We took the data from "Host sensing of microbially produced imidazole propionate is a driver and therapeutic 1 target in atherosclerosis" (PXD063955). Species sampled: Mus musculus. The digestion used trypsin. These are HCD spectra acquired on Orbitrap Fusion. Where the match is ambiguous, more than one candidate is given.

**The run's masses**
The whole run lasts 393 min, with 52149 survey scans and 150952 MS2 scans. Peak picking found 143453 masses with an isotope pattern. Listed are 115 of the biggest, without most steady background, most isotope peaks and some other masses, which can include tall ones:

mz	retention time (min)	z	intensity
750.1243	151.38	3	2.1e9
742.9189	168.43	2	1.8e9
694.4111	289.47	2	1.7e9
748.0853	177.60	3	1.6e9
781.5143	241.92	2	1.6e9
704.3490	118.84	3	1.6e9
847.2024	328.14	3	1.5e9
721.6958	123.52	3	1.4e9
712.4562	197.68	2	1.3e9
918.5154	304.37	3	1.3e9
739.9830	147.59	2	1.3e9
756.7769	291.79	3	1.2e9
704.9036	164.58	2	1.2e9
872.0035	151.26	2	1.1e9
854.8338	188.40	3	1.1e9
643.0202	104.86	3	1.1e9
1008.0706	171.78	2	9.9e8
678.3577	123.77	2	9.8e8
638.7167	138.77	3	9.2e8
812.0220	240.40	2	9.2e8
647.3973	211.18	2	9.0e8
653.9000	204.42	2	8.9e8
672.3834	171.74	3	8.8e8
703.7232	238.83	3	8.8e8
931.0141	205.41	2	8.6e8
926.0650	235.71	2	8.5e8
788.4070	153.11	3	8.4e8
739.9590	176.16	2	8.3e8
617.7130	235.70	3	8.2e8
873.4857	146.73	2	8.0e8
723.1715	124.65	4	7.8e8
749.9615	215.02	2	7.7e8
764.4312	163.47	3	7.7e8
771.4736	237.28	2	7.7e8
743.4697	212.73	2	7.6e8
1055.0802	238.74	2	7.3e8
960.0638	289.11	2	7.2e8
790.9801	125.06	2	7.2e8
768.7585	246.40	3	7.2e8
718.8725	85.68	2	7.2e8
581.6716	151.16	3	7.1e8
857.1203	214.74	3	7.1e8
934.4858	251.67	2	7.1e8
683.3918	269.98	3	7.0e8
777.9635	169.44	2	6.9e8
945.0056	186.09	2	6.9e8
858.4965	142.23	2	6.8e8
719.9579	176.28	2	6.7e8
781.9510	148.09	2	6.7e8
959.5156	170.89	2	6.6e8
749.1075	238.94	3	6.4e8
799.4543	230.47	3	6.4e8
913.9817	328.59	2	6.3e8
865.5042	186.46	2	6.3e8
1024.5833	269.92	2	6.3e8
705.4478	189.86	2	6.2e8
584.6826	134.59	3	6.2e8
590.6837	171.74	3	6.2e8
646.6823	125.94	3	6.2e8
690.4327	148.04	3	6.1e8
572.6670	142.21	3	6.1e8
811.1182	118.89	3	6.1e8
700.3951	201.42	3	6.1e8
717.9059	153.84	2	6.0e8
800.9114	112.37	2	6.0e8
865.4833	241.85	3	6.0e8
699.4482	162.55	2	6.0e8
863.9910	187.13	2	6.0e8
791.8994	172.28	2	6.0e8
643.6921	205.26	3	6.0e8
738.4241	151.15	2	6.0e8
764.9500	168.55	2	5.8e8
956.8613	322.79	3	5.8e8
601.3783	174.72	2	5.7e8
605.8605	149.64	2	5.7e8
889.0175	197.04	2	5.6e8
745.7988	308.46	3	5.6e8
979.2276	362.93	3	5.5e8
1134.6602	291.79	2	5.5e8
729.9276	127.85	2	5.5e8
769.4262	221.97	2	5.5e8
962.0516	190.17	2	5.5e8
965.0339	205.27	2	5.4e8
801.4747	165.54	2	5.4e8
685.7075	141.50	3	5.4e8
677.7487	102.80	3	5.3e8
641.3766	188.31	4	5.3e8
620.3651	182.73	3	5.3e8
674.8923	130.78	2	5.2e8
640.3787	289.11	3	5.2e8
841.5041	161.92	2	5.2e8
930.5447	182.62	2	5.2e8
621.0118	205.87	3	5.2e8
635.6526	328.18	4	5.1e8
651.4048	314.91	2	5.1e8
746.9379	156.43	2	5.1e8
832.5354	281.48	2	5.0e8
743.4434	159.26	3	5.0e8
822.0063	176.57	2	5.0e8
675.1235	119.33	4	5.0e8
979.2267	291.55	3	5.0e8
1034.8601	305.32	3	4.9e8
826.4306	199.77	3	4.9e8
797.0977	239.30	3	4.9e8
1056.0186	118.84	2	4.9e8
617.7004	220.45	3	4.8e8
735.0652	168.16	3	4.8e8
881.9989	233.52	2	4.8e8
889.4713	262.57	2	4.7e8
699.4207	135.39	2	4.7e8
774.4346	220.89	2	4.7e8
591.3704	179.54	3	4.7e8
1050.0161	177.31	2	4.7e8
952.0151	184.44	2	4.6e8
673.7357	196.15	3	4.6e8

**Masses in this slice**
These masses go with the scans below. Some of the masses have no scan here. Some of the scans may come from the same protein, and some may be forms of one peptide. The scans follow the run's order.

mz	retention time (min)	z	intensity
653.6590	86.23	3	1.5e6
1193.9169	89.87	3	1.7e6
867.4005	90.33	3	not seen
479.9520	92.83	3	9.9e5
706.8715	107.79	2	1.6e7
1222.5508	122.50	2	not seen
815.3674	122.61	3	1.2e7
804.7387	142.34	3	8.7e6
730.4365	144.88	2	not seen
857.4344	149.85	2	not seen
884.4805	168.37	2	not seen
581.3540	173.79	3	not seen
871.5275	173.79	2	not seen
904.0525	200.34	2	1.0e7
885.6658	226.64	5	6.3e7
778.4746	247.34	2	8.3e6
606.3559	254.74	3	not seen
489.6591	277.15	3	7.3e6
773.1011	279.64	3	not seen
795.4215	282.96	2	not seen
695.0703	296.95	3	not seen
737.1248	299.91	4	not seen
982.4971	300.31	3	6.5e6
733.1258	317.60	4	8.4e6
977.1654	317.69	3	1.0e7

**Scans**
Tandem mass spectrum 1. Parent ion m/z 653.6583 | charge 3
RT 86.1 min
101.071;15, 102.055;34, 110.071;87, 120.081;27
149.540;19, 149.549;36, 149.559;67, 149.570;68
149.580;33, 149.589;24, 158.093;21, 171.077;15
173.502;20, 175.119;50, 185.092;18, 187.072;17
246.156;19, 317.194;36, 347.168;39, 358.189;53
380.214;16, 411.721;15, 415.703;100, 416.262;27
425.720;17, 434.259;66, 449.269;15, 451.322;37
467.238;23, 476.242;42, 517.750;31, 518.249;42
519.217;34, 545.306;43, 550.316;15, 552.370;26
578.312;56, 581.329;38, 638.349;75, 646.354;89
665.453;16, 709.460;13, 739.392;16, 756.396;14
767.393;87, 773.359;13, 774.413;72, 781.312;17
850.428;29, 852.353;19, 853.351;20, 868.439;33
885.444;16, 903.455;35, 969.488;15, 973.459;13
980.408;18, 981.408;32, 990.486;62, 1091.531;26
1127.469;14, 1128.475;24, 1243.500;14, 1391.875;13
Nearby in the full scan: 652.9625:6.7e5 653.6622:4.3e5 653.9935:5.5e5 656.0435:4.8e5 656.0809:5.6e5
Interpreted peaks: y1 175.119, y2 246.156, y3 317.194, y4 416.262, y5 545.306, y6 646.354, y7 774.413, y8 903.455, y9 990.486, y10 1091.531, b1 434.259, b2 581.329, b3 638.349, b4 767.393, b5 868.439, b6 969.488, y1-NH3 158.093, y7-H2O 756.396, y8-H2O 885.444, y9-NH3 973.459, b5-H2O 850.428, a4 739.392, internal GE 187.072, immonium Q 101.071, immonium E 102.055, immonium F 120.081
Top hit: (tmtpro)-EFGETTSEQTEVAAR
Reliability: confident, 99%
Source protein: Supervillin (Svil, Q8K4L3)
Likely co-fragmented peptide: (tmtpro)-SGEHDFGAAFDGDGDR/3 at m/z 652.96, with y3 347.168, b2 449.269, y5 519.217, b3 578.312, y7 781.312, y8 852.353, y10 980.408

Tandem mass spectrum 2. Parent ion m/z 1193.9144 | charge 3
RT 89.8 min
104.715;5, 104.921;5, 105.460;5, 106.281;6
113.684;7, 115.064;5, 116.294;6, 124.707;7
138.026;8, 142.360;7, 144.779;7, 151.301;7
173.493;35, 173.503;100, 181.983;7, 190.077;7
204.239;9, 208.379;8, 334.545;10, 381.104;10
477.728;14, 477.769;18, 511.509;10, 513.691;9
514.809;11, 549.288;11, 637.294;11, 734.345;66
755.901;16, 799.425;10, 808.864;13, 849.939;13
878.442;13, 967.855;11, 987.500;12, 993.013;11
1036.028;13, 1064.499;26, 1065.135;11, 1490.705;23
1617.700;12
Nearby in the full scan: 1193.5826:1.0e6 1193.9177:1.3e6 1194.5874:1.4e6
Interpreted peaks: none
Top hit: no reliable match

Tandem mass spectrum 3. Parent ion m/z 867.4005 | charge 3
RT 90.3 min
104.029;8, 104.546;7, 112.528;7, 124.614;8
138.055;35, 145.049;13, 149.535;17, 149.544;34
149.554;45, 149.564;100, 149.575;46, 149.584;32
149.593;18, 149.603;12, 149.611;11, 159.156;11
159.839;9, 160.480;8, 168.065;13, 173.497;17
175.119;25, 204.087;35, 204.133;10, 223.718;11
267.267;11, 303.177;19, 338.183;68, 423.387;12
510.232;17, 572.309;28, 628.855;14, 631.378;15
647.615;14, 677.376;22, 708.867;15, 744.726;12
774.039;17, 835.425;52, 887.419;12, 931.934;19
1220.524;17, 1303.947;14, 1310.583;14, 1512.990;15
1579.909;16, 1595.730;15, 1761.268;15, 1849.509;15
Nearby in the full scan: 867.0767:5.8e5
Interpreted peaks: y1 175.119, y2 338.183, y4 510.232, b7 2+ 572.309, b8 2+ 628.855, b9 2+ 708.867, b13 2+ 931.934
Top hit: (tmtpro)-RNVPQEDIC(cam)EDSDIDGDYR
Reliability: fairly confident, 90%
Source protein: Importin subunit alpha-3 (Kpna4, O35343)

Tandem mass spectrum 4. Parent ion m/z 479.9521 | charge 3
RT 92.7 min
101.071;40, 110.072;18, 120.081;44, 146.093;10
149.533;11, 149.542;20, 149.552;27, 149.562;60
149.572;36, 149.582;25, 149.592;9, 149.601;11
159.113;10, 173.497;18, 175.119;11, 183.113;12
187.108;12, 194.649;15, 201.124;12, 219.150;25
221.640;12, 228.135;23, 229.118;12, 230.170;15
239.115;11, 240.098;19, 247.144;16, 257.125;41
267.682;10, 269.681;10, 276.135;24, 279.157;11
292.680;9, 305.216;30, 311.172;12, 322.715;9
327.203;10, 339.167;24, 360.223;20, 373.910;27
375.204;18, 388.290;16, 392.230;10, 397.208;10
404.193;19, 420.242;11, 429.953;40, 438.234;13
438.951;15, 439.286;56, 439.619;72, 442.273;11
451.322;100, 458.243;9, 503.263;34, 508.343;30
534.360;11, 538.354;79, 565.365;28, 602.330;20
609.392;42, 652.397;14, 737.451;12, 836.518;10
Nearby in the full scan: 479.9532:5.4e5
Interpreted peaks: y1 451.322, y2 538.354, y2 2+ 269.681, y3 609.392, y4 737.451, y5 836.518, b2 247.144, b3 375.204, b4 503.263, b5 602.330, y4-H2O 2+ 360.223, a2 219.150, internal QVV 327.203, internal FQQ 404.193, immonium Q 101.071, immonium F 120.081, intact tag 305.216
Top hit: VFQQVVQASK(tmtpro)
Reliability: confident, 99%
Source protein: Plasminogen activator inhibitor 1 (Serpine1, P22777)

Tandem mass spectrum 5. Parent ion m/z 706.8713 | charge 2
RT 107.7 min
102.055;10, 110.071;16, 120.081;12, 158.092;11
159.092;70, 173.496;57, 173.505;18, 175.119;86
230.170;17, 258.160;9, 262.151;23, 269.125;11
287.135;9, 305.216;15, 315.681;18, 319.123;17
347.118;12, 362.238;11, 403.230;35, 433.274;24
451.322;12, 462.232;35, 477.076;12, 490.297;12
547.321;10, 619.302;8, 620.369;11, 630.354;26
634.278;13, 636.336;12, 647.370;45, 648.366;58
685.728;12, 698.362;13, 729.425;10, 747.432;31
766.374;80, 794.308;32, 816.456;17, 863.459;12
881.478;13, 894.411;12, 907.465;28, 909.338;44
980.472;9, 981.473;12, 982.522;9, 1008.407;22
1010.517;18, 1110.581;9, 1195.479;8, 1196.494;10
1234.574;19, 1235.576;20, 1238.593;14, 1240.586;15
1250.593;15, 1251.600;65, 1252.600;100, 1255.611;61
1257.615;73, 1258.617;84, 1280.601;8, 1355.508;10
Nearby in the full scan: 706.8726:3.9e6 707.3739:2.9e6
Interpreted peaks: y1 175.119, y3 403.230, y5 619.302, y6 766.374, y8 980.472, b1 433.274, b3 647.370, b5 881.478, b6 1010.517, y1-NH3 158.092, y2-NH3 287.135, b5-H2O 863.459, a6 982.522, parent-NH3 2+ 698.362, immonium E 102.055, immonium F 120.081, intact tag 305.216
Top hit: (tmtpro)-QVDFSEVER
Reliability: confident, 99%
Source protein: Plasminogen activator inhibitor 1 (Serpine1, P22777)

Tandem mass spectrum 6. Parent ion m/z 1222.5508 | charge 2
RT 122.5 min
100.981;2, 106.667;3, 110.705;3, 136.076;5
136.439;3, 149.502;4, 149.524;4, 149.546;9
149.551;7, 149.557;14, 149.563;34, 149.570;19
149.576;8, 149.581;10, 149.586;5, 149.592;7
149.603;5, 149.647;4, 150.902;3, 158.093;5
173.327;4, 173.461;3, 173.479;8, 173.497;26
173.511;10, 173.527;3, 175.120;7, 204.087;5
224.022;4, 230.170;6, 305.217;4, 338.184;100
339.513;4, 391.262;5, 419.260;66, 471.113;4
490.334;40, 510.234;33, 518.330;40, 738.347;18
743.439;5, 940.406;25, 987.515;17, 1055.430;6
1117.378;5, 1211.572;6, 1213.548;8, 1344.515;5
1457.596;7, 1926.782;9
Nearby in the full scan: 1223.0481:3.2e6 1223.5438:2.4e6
Against scan 3, the neutral mass is about 156.09 Da lighter. Shared peaks include that scan's y1, y2 and y4.
Interpreted peaks: y1 175.120, y2 338.184, y4 510.234, y6 738.347, y8 940.406, y9 1055.430, y11 1344.515, y12 1457.596, y16 1926.782, b1 419.260, b2 518.330, b4 743.439, b6 987.515, y1-NH3 158.093, a1 391.262, a2 490.334, parent-H2O 2+ 1213.548, immonium Y 136.076, intact tag 305.217
Top hit: (tmtpro)-NVPQEDIC(cam)EDSDIDGDYR
Reliability: confident, 99%
Source protein: Importin subunit alpha-3 (Kpna4, O35343)

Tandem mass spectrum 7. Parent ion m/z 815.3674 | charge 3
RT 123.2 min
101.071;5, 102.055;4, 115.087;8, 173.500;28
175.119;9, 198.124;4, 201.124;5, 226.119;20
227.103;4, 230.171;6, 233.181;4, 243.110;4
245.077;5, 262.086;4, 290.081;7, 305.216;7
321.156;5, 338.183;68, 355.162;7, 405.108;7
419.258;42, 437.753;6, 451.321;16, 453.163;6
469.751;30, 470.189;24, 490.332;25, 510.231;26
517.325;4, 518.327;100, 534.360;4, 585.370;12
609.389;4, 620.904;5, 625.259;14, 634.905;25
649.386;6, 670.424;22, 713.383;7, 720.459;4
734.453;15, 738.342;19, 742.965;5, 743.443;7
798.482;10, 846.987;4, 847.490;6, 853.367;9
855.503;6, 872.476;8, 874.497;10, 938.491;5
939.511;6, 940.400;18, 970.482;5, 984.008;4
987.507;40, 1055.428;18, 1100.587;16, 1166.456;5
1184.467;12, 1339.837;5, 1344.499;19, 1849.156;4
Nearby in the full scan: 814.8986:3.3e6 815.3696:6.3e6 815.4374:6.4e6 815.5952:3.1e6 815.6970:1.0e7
The same neutral mass as scan 6, in a different charge state. Recurring here: that scan's b6, y1, y2, y4, y6, y8, y9 and y11.
Interpreted peaks: y1 175.119, y2 338.183, y4 510.231, y5 625.259, y6 738.342, y7 853.367, y8 940.400, y9 1055.428, y10 1184.467, y11 1344.499, b1 419.258, b2 518.327, b4 743.443, b5 872.476, b6 987.507, b7 1100.587, y2-NH3 321.156, y10-H2O 1166.456, b6-NH3 970.482, a2 490.332, internal PQ-CO 198.124, internal PQ 226.119, internal ED 245.077, internal C(cam)E-CO 262.086, internal C(cam)E 290.081, internal PQE 355.162, internal C(cam)ED 405.108, internal PQED 470.189, immonium Q 101.071, immonium E 102.055, intact tag 305.216
Top hit: (tmtpro)-NVPQEDIC(cam)EDSDIDGDYR
Reliability: confident, 99%
Source protein: Importin subunit alpha-3 (Kpna4, O35343)

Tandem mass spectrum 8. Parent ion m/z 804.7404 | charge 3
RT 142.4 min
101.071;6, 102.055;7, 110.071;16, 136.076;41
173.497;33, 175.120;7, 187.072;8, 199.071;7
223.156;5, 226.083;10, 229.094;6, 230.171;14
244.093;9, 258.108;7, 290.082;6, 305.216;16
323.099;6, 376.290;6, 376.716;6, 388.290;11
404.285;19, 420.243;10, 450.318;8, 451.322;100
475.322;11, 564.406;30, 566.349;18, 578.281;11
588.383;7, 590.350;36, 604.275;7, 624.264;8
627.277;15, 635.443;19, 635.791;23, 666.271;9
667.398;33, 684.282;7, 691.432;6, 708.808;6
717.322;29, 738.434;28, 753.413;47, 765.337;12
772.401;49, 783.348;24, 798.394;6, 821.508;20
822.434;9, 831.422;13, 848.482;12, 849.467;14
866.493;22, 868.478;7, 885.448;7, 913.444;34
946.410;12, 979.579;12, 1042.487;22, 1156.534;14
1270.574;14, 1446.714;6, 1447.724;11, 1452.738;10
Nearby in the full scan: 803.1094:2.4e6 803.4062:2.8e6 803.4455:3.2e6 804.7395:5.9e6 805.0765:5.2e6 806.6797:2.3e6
Interpreted peaks: y1 451.322, y2 566.349, y3 667.398, y4 738.434, y5 866.493, y6 979.579, b1 404.285, b2 475.322, b3 590.350, b4 753.413, b5 913.444, b6 1042.487, b7 1156.534, b8 1270.574, y5-H2O 848.482, y5-NH3 849.467, a1 376.290, a5 885.448, internal AD 187.072, internal EN-H2O 226.083, internal NN 229.094, internal EN 244.093, internal C(cam)E 290.082, immonium Q 101.071, immonium E 102.055, immonium Y 136.076, intact tag 305.216
Top hit: (tmtpro)-VADYC(cam)ENNYIQATDK(tmtpro)
Reliability: confident, 99%
Source protein: Abl interactor 1 (Abi1, Q8CBW3)

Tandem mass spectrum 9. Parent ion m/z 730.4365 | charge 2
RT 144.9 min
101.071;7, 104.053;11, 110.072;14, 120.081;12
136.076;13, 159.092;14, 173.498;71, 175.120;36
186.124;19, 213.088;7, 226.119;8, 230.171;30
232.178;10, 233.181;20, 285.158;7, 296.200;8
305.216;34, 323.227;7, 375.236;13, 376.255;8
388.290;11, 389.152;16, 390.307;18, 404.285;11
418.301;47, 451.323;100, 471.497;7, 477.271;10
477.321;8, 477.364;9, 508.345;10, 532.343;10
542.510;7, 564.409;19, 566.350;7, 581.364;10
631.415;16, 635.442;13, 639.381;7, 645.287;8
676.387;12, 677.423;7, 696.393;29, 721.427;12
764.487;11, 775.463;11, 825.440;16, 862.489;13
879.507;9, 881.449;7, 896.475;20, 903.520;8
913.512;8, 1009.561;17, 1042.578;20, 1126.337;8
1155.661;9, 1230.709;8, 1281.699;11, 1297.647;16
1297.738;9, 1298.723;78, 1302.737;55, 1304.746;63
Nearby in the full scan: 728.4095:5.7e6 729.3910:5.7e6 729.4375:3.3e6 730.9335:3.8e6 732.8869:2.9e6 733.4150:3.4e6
Interpreted peaks: y1 451.323, y2 564.409, y3 635.442, y4 764.487, b3 696.393, b4 825.440, b5 896.475, b6 1009.561, immonium Y 136.076, intact tag 305.216
Top hit: (tmtpro)-YEVEALK(tmtpro)
Reliability: fairly confident, 85%
Lower-ranked matches: none of these, doubtful, 15%
Source protein: Nuclear distribution protein nudE-like 1 (Ndel1, Q9ERR1)

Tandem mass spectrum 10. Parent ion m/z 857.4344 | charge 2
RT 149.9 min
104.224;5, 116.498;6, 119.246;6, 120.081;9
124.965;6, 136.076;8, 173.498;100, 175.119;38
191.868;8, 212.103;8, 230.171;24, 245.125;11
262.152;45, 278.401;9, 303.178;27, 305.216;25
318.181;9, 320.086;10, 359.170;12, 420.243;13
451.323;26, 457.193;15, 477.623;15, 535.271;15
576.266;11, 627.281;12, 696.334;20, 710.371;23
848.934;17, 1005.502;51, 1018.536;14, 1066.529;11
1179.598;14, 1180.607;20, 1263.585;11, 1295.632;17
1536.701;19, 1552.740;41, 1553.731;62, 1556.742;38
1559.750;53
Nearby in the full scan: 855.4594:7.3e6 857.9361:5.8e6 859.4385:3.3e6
Interpreted peaks: y1 175.119, y2 303.178, y5 696.334, y8 1066.529, y9 1179.598, b1 420.243, b2 535.271, b6 1018.536, immonium Y 136.076, intact tag 305.216
Top hit: (tmtpro)-DDLLQEYTEQR
Reliability: confident, 99%
Source protein: Supervillin (Svil, Q8K4L3)

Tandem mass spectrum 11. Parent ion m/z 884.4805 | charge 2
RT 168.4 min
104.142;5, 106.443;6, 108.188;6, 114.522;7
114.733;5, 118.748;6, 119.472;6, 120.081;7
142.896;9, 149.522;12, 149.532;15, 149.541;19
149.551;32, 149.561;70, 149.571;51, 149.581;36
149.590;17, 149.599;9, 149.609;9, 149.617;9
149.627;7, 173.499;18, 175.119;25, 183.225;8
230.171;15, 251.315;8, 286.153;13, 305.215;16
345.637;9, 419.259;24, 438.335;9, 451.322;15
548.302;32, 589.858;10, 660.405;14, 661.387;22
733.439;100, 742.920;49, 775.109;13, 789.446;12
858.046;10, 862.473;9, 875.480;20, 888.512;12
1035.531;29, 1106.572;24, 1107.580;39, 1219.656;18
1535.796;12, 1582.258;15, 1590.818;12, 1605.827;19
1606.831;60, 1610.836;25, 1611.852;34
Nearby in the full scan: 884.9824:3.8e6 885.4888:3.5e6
Interpreted peaks: y1 175.119, y6 733.439, y10 1107.580, b1 419.259, b2 548.302, b3 661.387, b7 1035.531, b8 1106.572, b9 1219.656, y2-NH3 286.153, parent-H2O 2+ 875.480, immonium F 120.081, intact tag 305.215
Top hit: (tmtpro)-NEISTADAIFVQR
Reliability: confident, 99%
Source protein: Plasminogen activator inhibitor 1 (Serpine1, P22777)

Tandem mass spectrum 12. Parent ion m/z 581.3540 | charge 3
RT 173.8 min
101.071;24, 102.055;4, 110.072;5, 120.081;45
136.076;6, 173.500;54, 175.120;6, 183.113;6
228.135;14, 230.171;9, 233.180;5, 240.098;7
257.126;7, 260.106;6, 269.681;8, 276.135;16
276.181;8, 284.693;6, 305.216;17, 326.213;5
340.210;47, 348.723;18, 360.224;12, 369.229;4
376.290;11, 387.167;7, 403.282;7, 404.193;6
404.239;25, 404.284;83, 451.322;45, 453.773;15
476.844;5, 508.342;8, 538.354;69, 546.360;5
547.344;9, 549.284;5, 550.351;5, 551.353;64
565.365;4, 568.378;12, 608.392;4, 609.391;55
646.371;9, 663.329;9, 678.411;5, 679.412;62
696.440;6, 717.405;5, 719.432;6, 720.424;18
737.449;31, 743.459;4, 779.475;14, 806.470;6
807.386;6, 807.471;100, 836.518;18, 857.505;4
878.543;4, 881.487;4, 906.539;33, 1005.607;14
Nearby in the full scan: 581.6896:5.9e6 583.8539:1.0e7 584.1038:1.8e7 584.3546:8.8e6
Compared with scan 4, this peptide measures about 304.21 Da heavier. Recurring here: scan 4's y1, y2, y2 2+, y3, y4 and y5. Moved by the same mass: that scan's b2 to 551.353, b3 to 679.412, b4 to 807.471, b5 to 906.539.
Interpreted peaks: y1 451.322, y2 538.354, y2 2+ 269.681, y3 609.391, y4 737.449, y4 2+ 369.229, y5 836.518, b1 404.284, b2 551.353, b3 679.412, b4 807.471, b5 906.539, b6 1005.607, y4-NH3 720.424, y4-H2O 2+ 360.224, a1 376.290, a4 779.475, a5 878.543, internal QV 228.135, internal QQ 257.126, internal FQ 276.135, internal FQQ 404.193, immonium Q 101.071, immonium F 120.081, intact tag 305.216
Top hit: (tmtpro)-VFQQVVQASK(tmtpro)
Reliability: confident, 99%
Source protein: Plasminogen activator inhibitor 1 (Serpine1, P22777)

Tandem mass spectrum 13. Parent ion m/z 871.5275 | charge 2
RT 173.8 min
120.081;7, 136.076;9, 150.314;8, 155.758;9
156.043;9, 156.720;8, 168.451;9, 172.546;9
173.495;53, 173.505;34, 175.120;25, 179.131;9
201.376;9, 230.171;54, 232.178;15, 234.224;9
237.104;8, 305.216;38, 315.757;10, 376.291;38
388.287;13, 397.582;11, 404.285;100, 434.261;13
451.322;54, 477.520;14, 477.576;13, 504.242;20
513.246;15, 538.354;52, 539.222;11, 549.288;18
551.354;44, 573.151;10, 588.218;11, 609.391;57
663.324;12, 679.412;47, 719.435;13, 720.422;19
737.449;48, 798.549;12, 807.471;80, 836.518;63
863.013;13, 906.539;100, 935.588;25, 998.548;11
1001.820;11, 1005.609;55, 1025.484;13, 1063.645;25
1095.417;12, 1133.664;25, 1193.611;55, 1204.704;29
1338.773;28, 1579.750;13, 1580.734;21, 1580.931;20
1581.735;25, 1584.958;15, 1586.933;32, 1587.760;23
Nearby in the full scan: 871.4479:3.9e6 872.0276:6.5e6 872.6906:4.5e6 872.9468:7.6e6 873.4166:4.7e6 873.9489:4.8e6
Same neutral mass as scan 12, at another charge and at about the same time. Recurring here: scan 12's b4, b5, b6, y1, y2, y3, y4 and y5.
Interpreted peaks: y1 451.322, y2 538.354, y3 609.391, y4 737.449, y5 836.518, y6 935.588, y7 1063.645, y9 1338.773, b1 404.285, b2 551.354, b3 679.412, b4 807.471, b5 906.539, b6 1005.609, b7 1133.664, b8 1204.704, y4-H2O 719.435, y4-NH3 720.422, a1 376.291, parent-NH3 2+ 863.013, immonium F 120.081, intact tag 305.216
Top hit: (tmtpro)-VFQQVVQASK(tmtpro)
Reliability: confident, 99%
Source protein: Plasminogen activator inhibitor 1 (Serpine1, P22777)

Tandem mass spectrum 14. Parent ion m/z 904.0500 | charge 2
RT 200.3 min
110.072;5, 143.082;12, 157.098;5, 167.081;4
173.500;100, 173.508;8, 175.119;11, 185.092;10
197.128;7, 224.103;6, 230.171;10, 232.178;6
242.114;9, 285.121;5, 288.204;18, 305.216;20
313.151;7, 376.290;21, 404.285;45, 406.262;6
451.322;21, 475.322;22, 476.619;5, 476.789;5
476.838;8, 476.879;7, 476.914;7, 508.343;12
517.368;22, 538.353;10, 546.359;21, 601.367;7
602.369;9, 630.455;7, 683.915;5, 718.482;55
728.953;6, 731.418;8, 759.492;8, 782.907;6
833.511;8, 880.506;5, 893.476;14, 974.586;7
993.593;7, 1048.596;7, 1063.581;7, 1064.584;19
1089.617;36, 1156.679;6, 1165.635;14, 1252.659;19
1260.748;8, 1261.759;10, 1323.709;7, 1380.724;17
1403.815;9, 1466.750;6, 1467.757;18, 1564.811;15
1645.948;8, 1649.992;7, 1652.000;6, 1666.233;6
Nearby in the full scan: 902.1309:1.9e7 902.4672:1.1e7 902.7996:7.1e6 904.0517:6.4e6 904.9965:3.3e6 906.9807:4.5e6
Interpreted peaks: y1 451.322, y2 508.343, y4 718.482, y5 833.511, y7 1048.596, y10 1403.815, b1 404.285, b2 517.368, b3 630.455, b4 759.492, b6 974.586, b7 1089.617, a1 376.290, intact tag 305.216
Top hit: (tmtpro)-VILESQDPLGK(tmtpro)
Reliability: confident, 99%
Source protein: tRNA pseudouridine synthase-like 1 (Pusl1, A2ADA5)
Likely co-fragmented peptide: (tmtpro)-VAAPAVLNDISK(tmtpro)/2 at m/z 903.55, with b2 475.322, y2 538.353, b3 546.359, y5 880.506, y6 993.593, y9 1260.748

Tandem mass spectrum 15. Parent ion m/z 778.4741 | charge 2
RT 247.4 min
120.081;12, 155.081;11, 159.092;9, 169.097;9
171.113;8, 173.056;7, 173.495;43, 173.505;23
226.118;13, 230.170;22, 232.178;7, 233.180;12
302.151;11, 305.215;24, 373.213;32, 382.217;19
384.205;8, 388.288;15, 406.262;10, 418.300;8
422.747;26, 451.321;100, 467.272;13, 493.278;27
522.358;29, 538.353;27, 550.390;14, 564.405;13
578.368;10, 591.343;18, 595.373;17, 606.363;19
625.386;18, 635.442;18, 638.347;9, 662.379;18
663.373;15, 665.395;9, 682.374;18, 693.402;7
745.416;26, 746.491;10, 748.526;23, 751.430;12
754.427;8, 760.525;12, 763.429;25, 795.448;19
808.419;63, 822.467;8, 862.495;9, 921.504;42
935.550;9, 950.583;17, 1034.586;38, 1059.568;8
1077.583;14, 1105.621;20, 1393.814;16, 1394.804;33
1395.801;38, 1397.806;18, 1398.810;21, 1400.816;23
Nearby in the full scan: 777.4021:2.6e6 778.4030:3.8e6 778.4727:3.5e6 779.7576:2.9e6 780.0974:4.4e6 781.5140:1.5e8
Interpreted peaks: y1 451.321, y2 522.358, y3 635.442, y4 748.526, y6 950.583, b2 493.278, b3 606.363, b5 808.419, b6 921.504, b7 1034.586, b8 1105.621, a3 578.368, intact tag 305.215
Top hit: (tmtpro)-GMISDLLAK(tmtpro)
Reliability: confident, 99%
Source protein: a variant or close relative of Plasminogen activator inhibitor 1 (Serpine1, P22777)

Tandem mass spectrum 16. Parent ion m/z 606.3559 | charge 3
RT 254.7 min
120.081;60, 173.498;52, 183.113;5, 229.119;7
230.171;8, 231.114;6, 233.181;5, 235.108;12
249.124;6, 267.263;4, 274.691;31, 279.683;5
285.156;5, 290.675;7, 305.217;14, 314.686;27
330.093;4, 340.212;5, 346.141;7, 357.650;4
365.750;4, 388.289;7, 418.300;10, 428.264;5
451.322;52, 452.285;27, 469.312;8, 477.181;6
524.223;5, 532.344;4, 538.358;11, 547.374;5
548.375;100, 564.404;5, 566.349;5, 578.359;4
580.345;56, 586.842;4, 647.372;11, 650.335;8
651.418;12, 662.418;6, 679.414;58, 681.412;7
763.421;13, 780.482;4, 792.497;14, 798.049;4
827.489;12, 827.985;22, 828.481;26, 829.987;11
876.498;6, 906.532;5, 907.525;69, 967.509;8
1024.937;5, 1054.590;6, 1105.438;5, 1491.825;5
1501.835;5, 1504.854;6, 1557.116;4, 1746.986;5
Interpreted peaks: y1 451.322, y2 548.375, y2 2+ 274.691, y3 662.418, b1 452.285, b2 580.345, b3 679.414, b4 792.497, b5 907.525, b6 1054.590, a3 651.418, internal LD 229.119, internal FT-H2O 231.114, internal FT 249.124, immonium F 120.081, intact tag 305.217
Top hit: (tmtpro)-FQVLDFTNPK(tmtpro)
Reliability: confident, 99%
Source protein: Large ribosomal subunit protein uL1m (Mrpl1, Q99N96)

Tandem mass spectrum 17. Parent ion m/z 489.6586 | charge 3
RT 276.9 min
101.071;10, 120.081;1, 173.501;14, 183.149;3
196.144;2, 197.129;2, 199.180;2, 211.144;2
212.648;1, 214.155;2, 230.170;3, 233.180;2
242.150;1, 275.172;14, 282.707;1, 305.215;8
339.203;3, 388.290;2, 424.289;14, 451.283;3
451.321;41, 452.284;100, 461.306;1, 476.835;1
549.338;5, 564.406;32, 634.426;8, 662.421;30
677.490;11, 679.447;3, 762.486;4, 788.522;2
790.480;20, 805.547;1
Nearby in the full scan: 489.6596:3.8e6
Interpreted peaks: y1 451.321, y2 564.406, y2 2+ 282.707, y3 677.490, b2 549.338, b4 790.480, a4 762.486, immonium Q 101.071, immonium F 120.081, intact tag 305.215
Top hit: (tmtpro)-PFQLLLK(tmtpro)
Reliability: tentative, 50%
Lower-ranked matches: (tmtpro)-LMLQLIK(tmtpro), doubtful, 10%; none of these, tentative, 40%

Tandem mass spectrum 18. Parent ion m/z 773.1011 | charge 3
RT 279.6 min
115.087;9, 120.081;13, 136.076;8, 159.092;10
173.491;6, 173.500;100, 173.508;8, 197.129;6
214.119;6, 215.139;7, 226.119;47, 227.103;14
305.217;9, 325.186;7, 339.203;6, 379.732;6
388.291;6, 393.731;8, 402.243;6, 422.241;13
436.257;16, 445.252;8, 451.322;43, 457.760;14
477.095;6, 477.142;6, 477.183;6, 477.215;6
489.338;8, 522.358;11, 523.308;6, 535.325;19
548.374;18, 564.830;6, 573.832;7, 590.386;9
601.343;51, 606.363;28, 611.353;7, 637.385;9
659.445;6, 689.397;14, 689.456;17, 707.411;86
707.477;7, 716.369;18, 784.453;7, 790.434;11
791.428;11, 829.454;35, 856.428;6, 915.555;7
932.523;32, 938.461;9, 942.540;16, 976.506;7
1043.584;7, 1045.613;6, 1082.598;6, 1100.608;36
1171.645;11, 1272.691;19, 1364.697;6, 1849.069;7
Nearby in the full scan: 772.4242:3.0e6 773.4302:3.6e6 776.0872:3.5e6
Interpreted peaks: y4 445.252, y6 601.343, y7 716.369, y8 829.454, y9 942.540, y10 1043.584, y11 1100.608, y12 1171.645, y13 1272.691, b1 436.257, b2 535.325, b3 606.363, b4 707.411, b6 932.523, b7 1045.613, y11-H2O 1082.598, b4-H2O 689.397, internal IT-H2O 197.129, internal VN 214.119, internal IT 215.139, internal PQ 226.119, internal PQI 339.203, intact tag 305.217
Top hit: (tmtpro)-MVATPQITAGTILDGVNVGR
Reliability: confident, 99%
Source protein: Supervillin (Svil, Q8K4L3)

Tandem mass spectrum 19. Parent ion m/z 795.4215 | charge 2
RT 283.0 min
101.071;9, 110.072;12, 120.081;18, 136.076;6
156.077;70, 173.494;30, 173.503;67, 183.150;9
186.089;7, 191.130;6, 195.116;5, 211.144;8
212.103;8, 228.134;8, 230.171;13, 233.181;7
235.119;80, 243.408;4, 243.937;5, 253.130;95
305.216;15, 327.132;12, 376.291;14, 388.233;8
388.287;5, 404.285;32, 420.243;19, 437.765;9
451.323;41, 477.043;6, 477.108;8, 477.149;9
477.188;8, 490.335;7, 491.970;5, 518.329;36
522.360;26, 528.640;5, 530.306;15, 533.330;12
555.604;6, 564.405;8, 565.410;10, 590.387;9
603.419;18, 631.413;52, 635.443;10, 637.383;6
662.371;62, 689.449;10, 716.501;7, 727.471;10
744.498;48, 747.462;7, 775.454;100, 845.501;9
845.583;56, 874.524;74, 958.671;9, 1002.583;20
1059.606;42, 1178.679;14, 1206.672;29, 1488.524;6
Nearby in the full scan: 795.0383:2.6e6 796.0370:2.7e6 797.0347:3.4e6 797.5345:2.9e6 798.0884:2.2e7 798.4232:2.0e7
Interpreted peaks: y1 156.077, y2 253.130, b1 420.243, b2 533.330, b3 662.371, b4 775.454, b5 874.524, b6 1002.583, b7 1059.606, b8 1206.672, y2-H2O 235.119, a4 747.462, a8 1178.679, internal QG 186.089, internal VQ 228.134, immonium Q 101.071, immonium H 110.072, immonium F 120.081, intact tag 305.216
Top hit: (tmtpro)-DLELVQGFMPH
Reliability: confident, 99%
Source protein: Plasminogen activator inhibitor 1 (Serpine1, P22777)

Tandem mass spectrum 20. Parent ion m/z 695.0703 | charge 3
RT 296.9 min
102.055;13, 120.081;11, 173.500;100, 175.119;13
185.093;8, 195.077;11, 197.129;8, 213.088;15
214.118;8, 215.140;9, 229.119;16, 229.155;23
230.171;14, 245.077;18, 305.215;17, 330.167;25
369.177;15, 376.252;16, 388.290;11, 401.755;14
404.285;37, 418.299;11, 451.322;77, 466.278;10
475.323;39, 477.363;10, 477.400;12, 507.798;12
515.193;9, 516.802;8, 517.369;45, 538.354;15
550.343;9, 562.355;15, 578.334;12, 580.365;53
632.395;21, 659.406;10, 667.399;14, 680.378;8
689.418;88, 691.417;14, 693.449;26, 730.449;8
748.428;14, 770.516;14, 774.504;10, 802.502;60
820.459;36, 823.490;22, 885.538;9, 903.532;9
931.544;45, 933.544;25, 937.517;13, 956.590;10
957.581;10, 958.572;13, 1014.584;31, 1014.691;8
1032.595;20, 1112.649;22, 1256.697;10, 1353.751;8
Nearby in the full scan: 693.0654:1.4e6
Interpreted peaks: y1 451.322, y2 580.365, y3 693.449, y5 937.517, b1 404.285, b2 517.369, b3 632.395, b4 689.418, b5 802.502, b6 931.544, b7 1032.595, y2-H2O 562.355, y6-H2O 2+ 516.802, b7-H2O 1014.584, a5 774.504, internal TL-H2O 197.129, internal TL 215.140, internal ID 229.119, internal DE 245.077, internal TLD 330.167, immonium E 102.055, intact tag 305.215
Top hit: (tmtpro)-VIDGLETLDELEK(tmtpro) at M+1
Reliability: fairly confident, 90%

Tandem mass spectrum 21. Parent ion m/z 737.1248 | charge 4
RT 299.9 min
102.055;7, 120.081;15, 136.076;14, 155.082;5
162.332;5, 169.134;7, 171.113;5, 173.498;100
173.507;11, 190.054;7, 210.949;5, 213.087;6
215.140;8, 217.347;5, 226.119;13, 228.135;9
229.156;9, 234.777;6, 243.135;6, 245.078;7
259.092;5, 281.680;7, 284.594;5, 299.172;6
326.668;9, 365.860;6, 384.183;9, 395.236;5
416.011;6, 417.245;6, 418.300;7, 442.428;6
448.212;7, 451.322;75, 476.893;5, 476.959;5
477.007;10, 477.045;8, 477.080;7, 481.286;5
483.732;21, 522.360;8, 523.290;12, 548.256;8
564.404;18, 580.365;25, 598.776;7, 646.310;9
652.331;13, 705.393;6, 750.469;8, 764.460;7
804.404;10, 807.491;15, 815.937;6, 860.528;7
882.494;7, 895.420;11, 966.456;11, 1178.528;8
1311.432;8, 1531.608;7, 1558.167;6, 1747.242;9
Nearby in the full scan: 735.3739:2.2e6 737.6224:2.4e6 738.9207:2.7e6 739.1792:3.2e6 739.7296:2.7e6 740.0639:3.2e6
Interpreted peaks: y1 451.322, y2 580.365, y4 750.469, y5 807.491, b2 523.290, b3 652.331, b5 895.420, b6 966.456, y2-H2O 2+ 281.680, b8-H2O 1178.528, internal GGL 228.135, internal IAN 299.172, immonium E 102.055
Top hit: (tmtpro)-M(ox)AEDQAETIANLIEEC(cam)GGLEK(tmtpro)
Reliability: fairly confident, 90%
Source protein: Importin subunit alpha-3 (Kpna4, O35343)

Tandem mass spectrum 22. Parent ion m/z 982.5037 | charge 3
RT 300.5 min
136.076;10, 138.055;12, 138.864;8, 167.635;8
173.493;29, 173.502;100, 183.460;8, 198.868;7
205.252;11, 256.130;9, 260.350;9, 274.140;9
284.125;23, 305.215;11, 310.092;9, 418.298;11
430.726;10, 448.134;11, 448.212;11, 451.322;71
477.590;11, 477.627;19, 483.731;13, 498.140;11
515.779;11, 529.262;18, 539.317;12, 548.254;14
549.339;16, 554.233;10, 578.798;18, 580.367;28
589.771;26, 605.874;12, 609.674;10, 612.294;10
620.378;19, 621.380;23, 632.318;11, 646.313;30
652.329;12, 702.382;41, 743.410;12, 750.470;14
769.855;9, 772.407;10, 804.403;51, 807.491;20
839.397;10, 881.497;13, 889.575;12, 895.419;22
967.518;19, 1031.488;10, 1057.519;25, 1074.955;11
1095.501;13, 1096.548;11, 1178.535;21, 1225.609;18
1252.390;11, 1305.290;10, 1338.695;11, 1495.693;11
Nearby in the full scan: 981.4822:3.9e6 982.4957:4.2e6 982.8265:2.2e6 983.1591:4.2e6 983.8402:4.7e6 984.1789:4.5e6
Same neutral mass as scan 21, at another charge. Shared peaks include that scan's b3, b5, y1, y2, y4 and y5.
Interpreted peaks: y1 451.322, y2 580.367, y4 750.470, y5 807.491, y6 967.518, y8 1225.609, y9 1338.695, b3 652.329, b5 895.419, b7 1095.501, b8-H2O 1178.535, intact tag 305.215
Top hit: (tmtpro)-M(ox)AEDQAETIANLIEEC(cam)GGLEK(tmtpro)
Reliability: fairly confident, 90%
Source protein: Importin subunit alpha-3 (Kpna4, O35343)

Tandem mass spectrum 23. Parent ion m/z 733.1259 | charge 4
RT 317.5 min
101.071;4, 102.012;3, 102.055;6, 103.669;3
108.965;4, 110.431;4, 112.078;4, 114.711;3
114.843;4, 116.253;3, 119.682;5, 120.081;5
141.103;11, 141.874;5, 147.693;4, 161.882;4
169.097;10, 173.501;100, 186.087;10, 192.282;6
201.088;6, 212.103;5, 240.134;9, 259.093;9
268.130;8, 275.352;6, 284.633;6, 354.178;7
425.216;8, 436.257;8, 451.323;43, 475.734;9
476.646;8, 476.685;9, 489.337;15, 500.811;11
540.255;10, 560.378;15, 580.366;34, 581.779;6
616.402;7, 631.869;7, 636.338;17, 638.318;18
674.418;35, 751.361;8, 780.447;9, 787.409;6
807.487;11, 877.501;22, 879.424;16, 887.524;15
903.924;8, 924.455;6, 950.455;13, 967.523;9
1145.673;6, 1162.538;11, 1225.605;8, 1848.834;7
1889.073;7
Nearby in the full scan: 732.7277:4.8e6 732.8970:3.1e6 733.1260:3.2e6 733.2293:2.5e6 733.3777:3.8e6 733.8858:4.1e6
Against scan 21, this peptide measures about 16.00 Da lighter. Shared peaks include scan 21's y1, y2 and y5. Moved by the same mass: that scan's b3 to 636.338, b5 to 879.424, b6 to 950.455.
Interpreted peaks: y1 451.323, y2 580.366, y5 807.487, y6 967.523, y8 1225.605, b1 436.257, b3 636.338, b4 751.361, b5 879.424, b6 950.455, b8-H2O 1162.538, immonium Q 101.071, immonium E 102.055
Top hit: (tmtpro)-MAEDQAETIANLIEEC(cam)GGLEK(tmtpro)
Reliability: confident, 99%
Source protein: Importin subunit alpha-3 (Kpna4, O35343)

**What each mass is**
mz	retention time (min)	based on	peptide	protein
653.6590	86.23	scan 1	(tmtpro)-EFGETTSEQTEVAAR	Svil
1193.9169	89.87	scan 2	unassigned	-
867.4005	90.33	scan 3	(tmtpro)-RNVPQEDIC(cam)EDSDIDGDYR	Kpna4
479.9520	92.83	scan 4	VFQQVVQASK(tmtpro)	Serpine1
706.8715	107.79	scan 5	(tmtpro)-QVDFSEVER	Serpine1
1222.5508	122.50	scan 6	(tmtpro)-NVPQEDIC(cam)EDSDIDGDYR	Kpna4
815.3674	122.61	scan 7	(tmtpro)-NVPQEDIC(cam)EDSDIDGDYR	Kpna4
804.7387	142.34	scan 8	(tmtpro)-VADYC(cam)ENNYIQATDK(tmtpro)	Abi1
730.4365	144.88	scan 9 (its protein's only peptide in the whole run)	(tmtpro)-YEVEALK(tmtpro)	Ndel1 (rests on one peptide)
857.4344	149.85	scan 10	(tmtpro)-DDLLQEYTEQR	Svil
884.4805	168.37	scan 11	(tmtpro)-NEISTADAIFVQR	Serpine1
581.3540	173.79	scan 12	(tmtpro)-VFQQVVQASK(tmtpro)	Serpine1
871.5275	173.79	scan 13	(tmtpro)-VFQQVVQASK(tmtpro)	Serpine1
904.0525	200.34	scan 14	(tmtpro)-VILESQDPLGK(tmtpro)	Pusl1
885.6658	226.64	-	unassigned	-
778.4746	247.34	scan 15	(tmtpro)-GMISDLLAK(tmtpro)	a variant or close relative of Serpine1
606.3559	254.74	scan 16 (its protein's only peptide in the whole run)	(tmtpro)-FQVLDFTNPK(tmtpro)	Mrpl1 (rests on one peptide)
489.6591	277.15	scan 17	(tmtpro)-PFQLLLK(tmtpro) (only a guess)	-
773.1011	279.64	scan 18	(tmtpro)-MVATPQITAGTILDGVNVGR	Svil
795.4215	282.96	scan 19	(tmtpro)-DLELVQGFMPH	Serpine1
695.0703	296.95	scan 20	(tmtpro)-VIDGLETLDELEK(tmtpro) at M+1	-
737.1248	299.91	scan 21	(tmtpro)-M(ox)AEDQAETIANLIEEC(cam)GGLEK(tmtpro)	Kpna4
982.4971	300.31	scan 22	(tmtpro)-M(ox)AEDQAETIANLIEEC(cam)GGLEK(tmtpro)	Kpna4
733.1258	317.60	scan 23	(tmtpro)-MAEDQAETIANLIEEC(cam)GGLEK(tmtpro)	Kpna4
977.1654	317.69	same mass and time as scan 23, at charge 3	(tmtpro)-MAEDQAETIANLIEEC(cam)GGLEK(tmtpro)	Kpna4

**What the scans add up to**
- Scans 1, 10 and 18: 3 peptides of Supervillin (Svil, Q8K4L3). These scans cover residues 1014-1028, 1328-1338 and 1671-1690 of its 2170 residues.
- Scans 3, 6, 7, 21, 22 and 23: 3 peptides of Importin subunit alpha-3 (Kpna4, O35343). These scans cover residues 49-67 and 441-461 of its 521 residues.
- Scans 4, 5, 11, 12, 13, 15 and 19: 5 peptides of Plasminogen activator inhibitor 1 (Serpine1, P22777) or of its close relatives.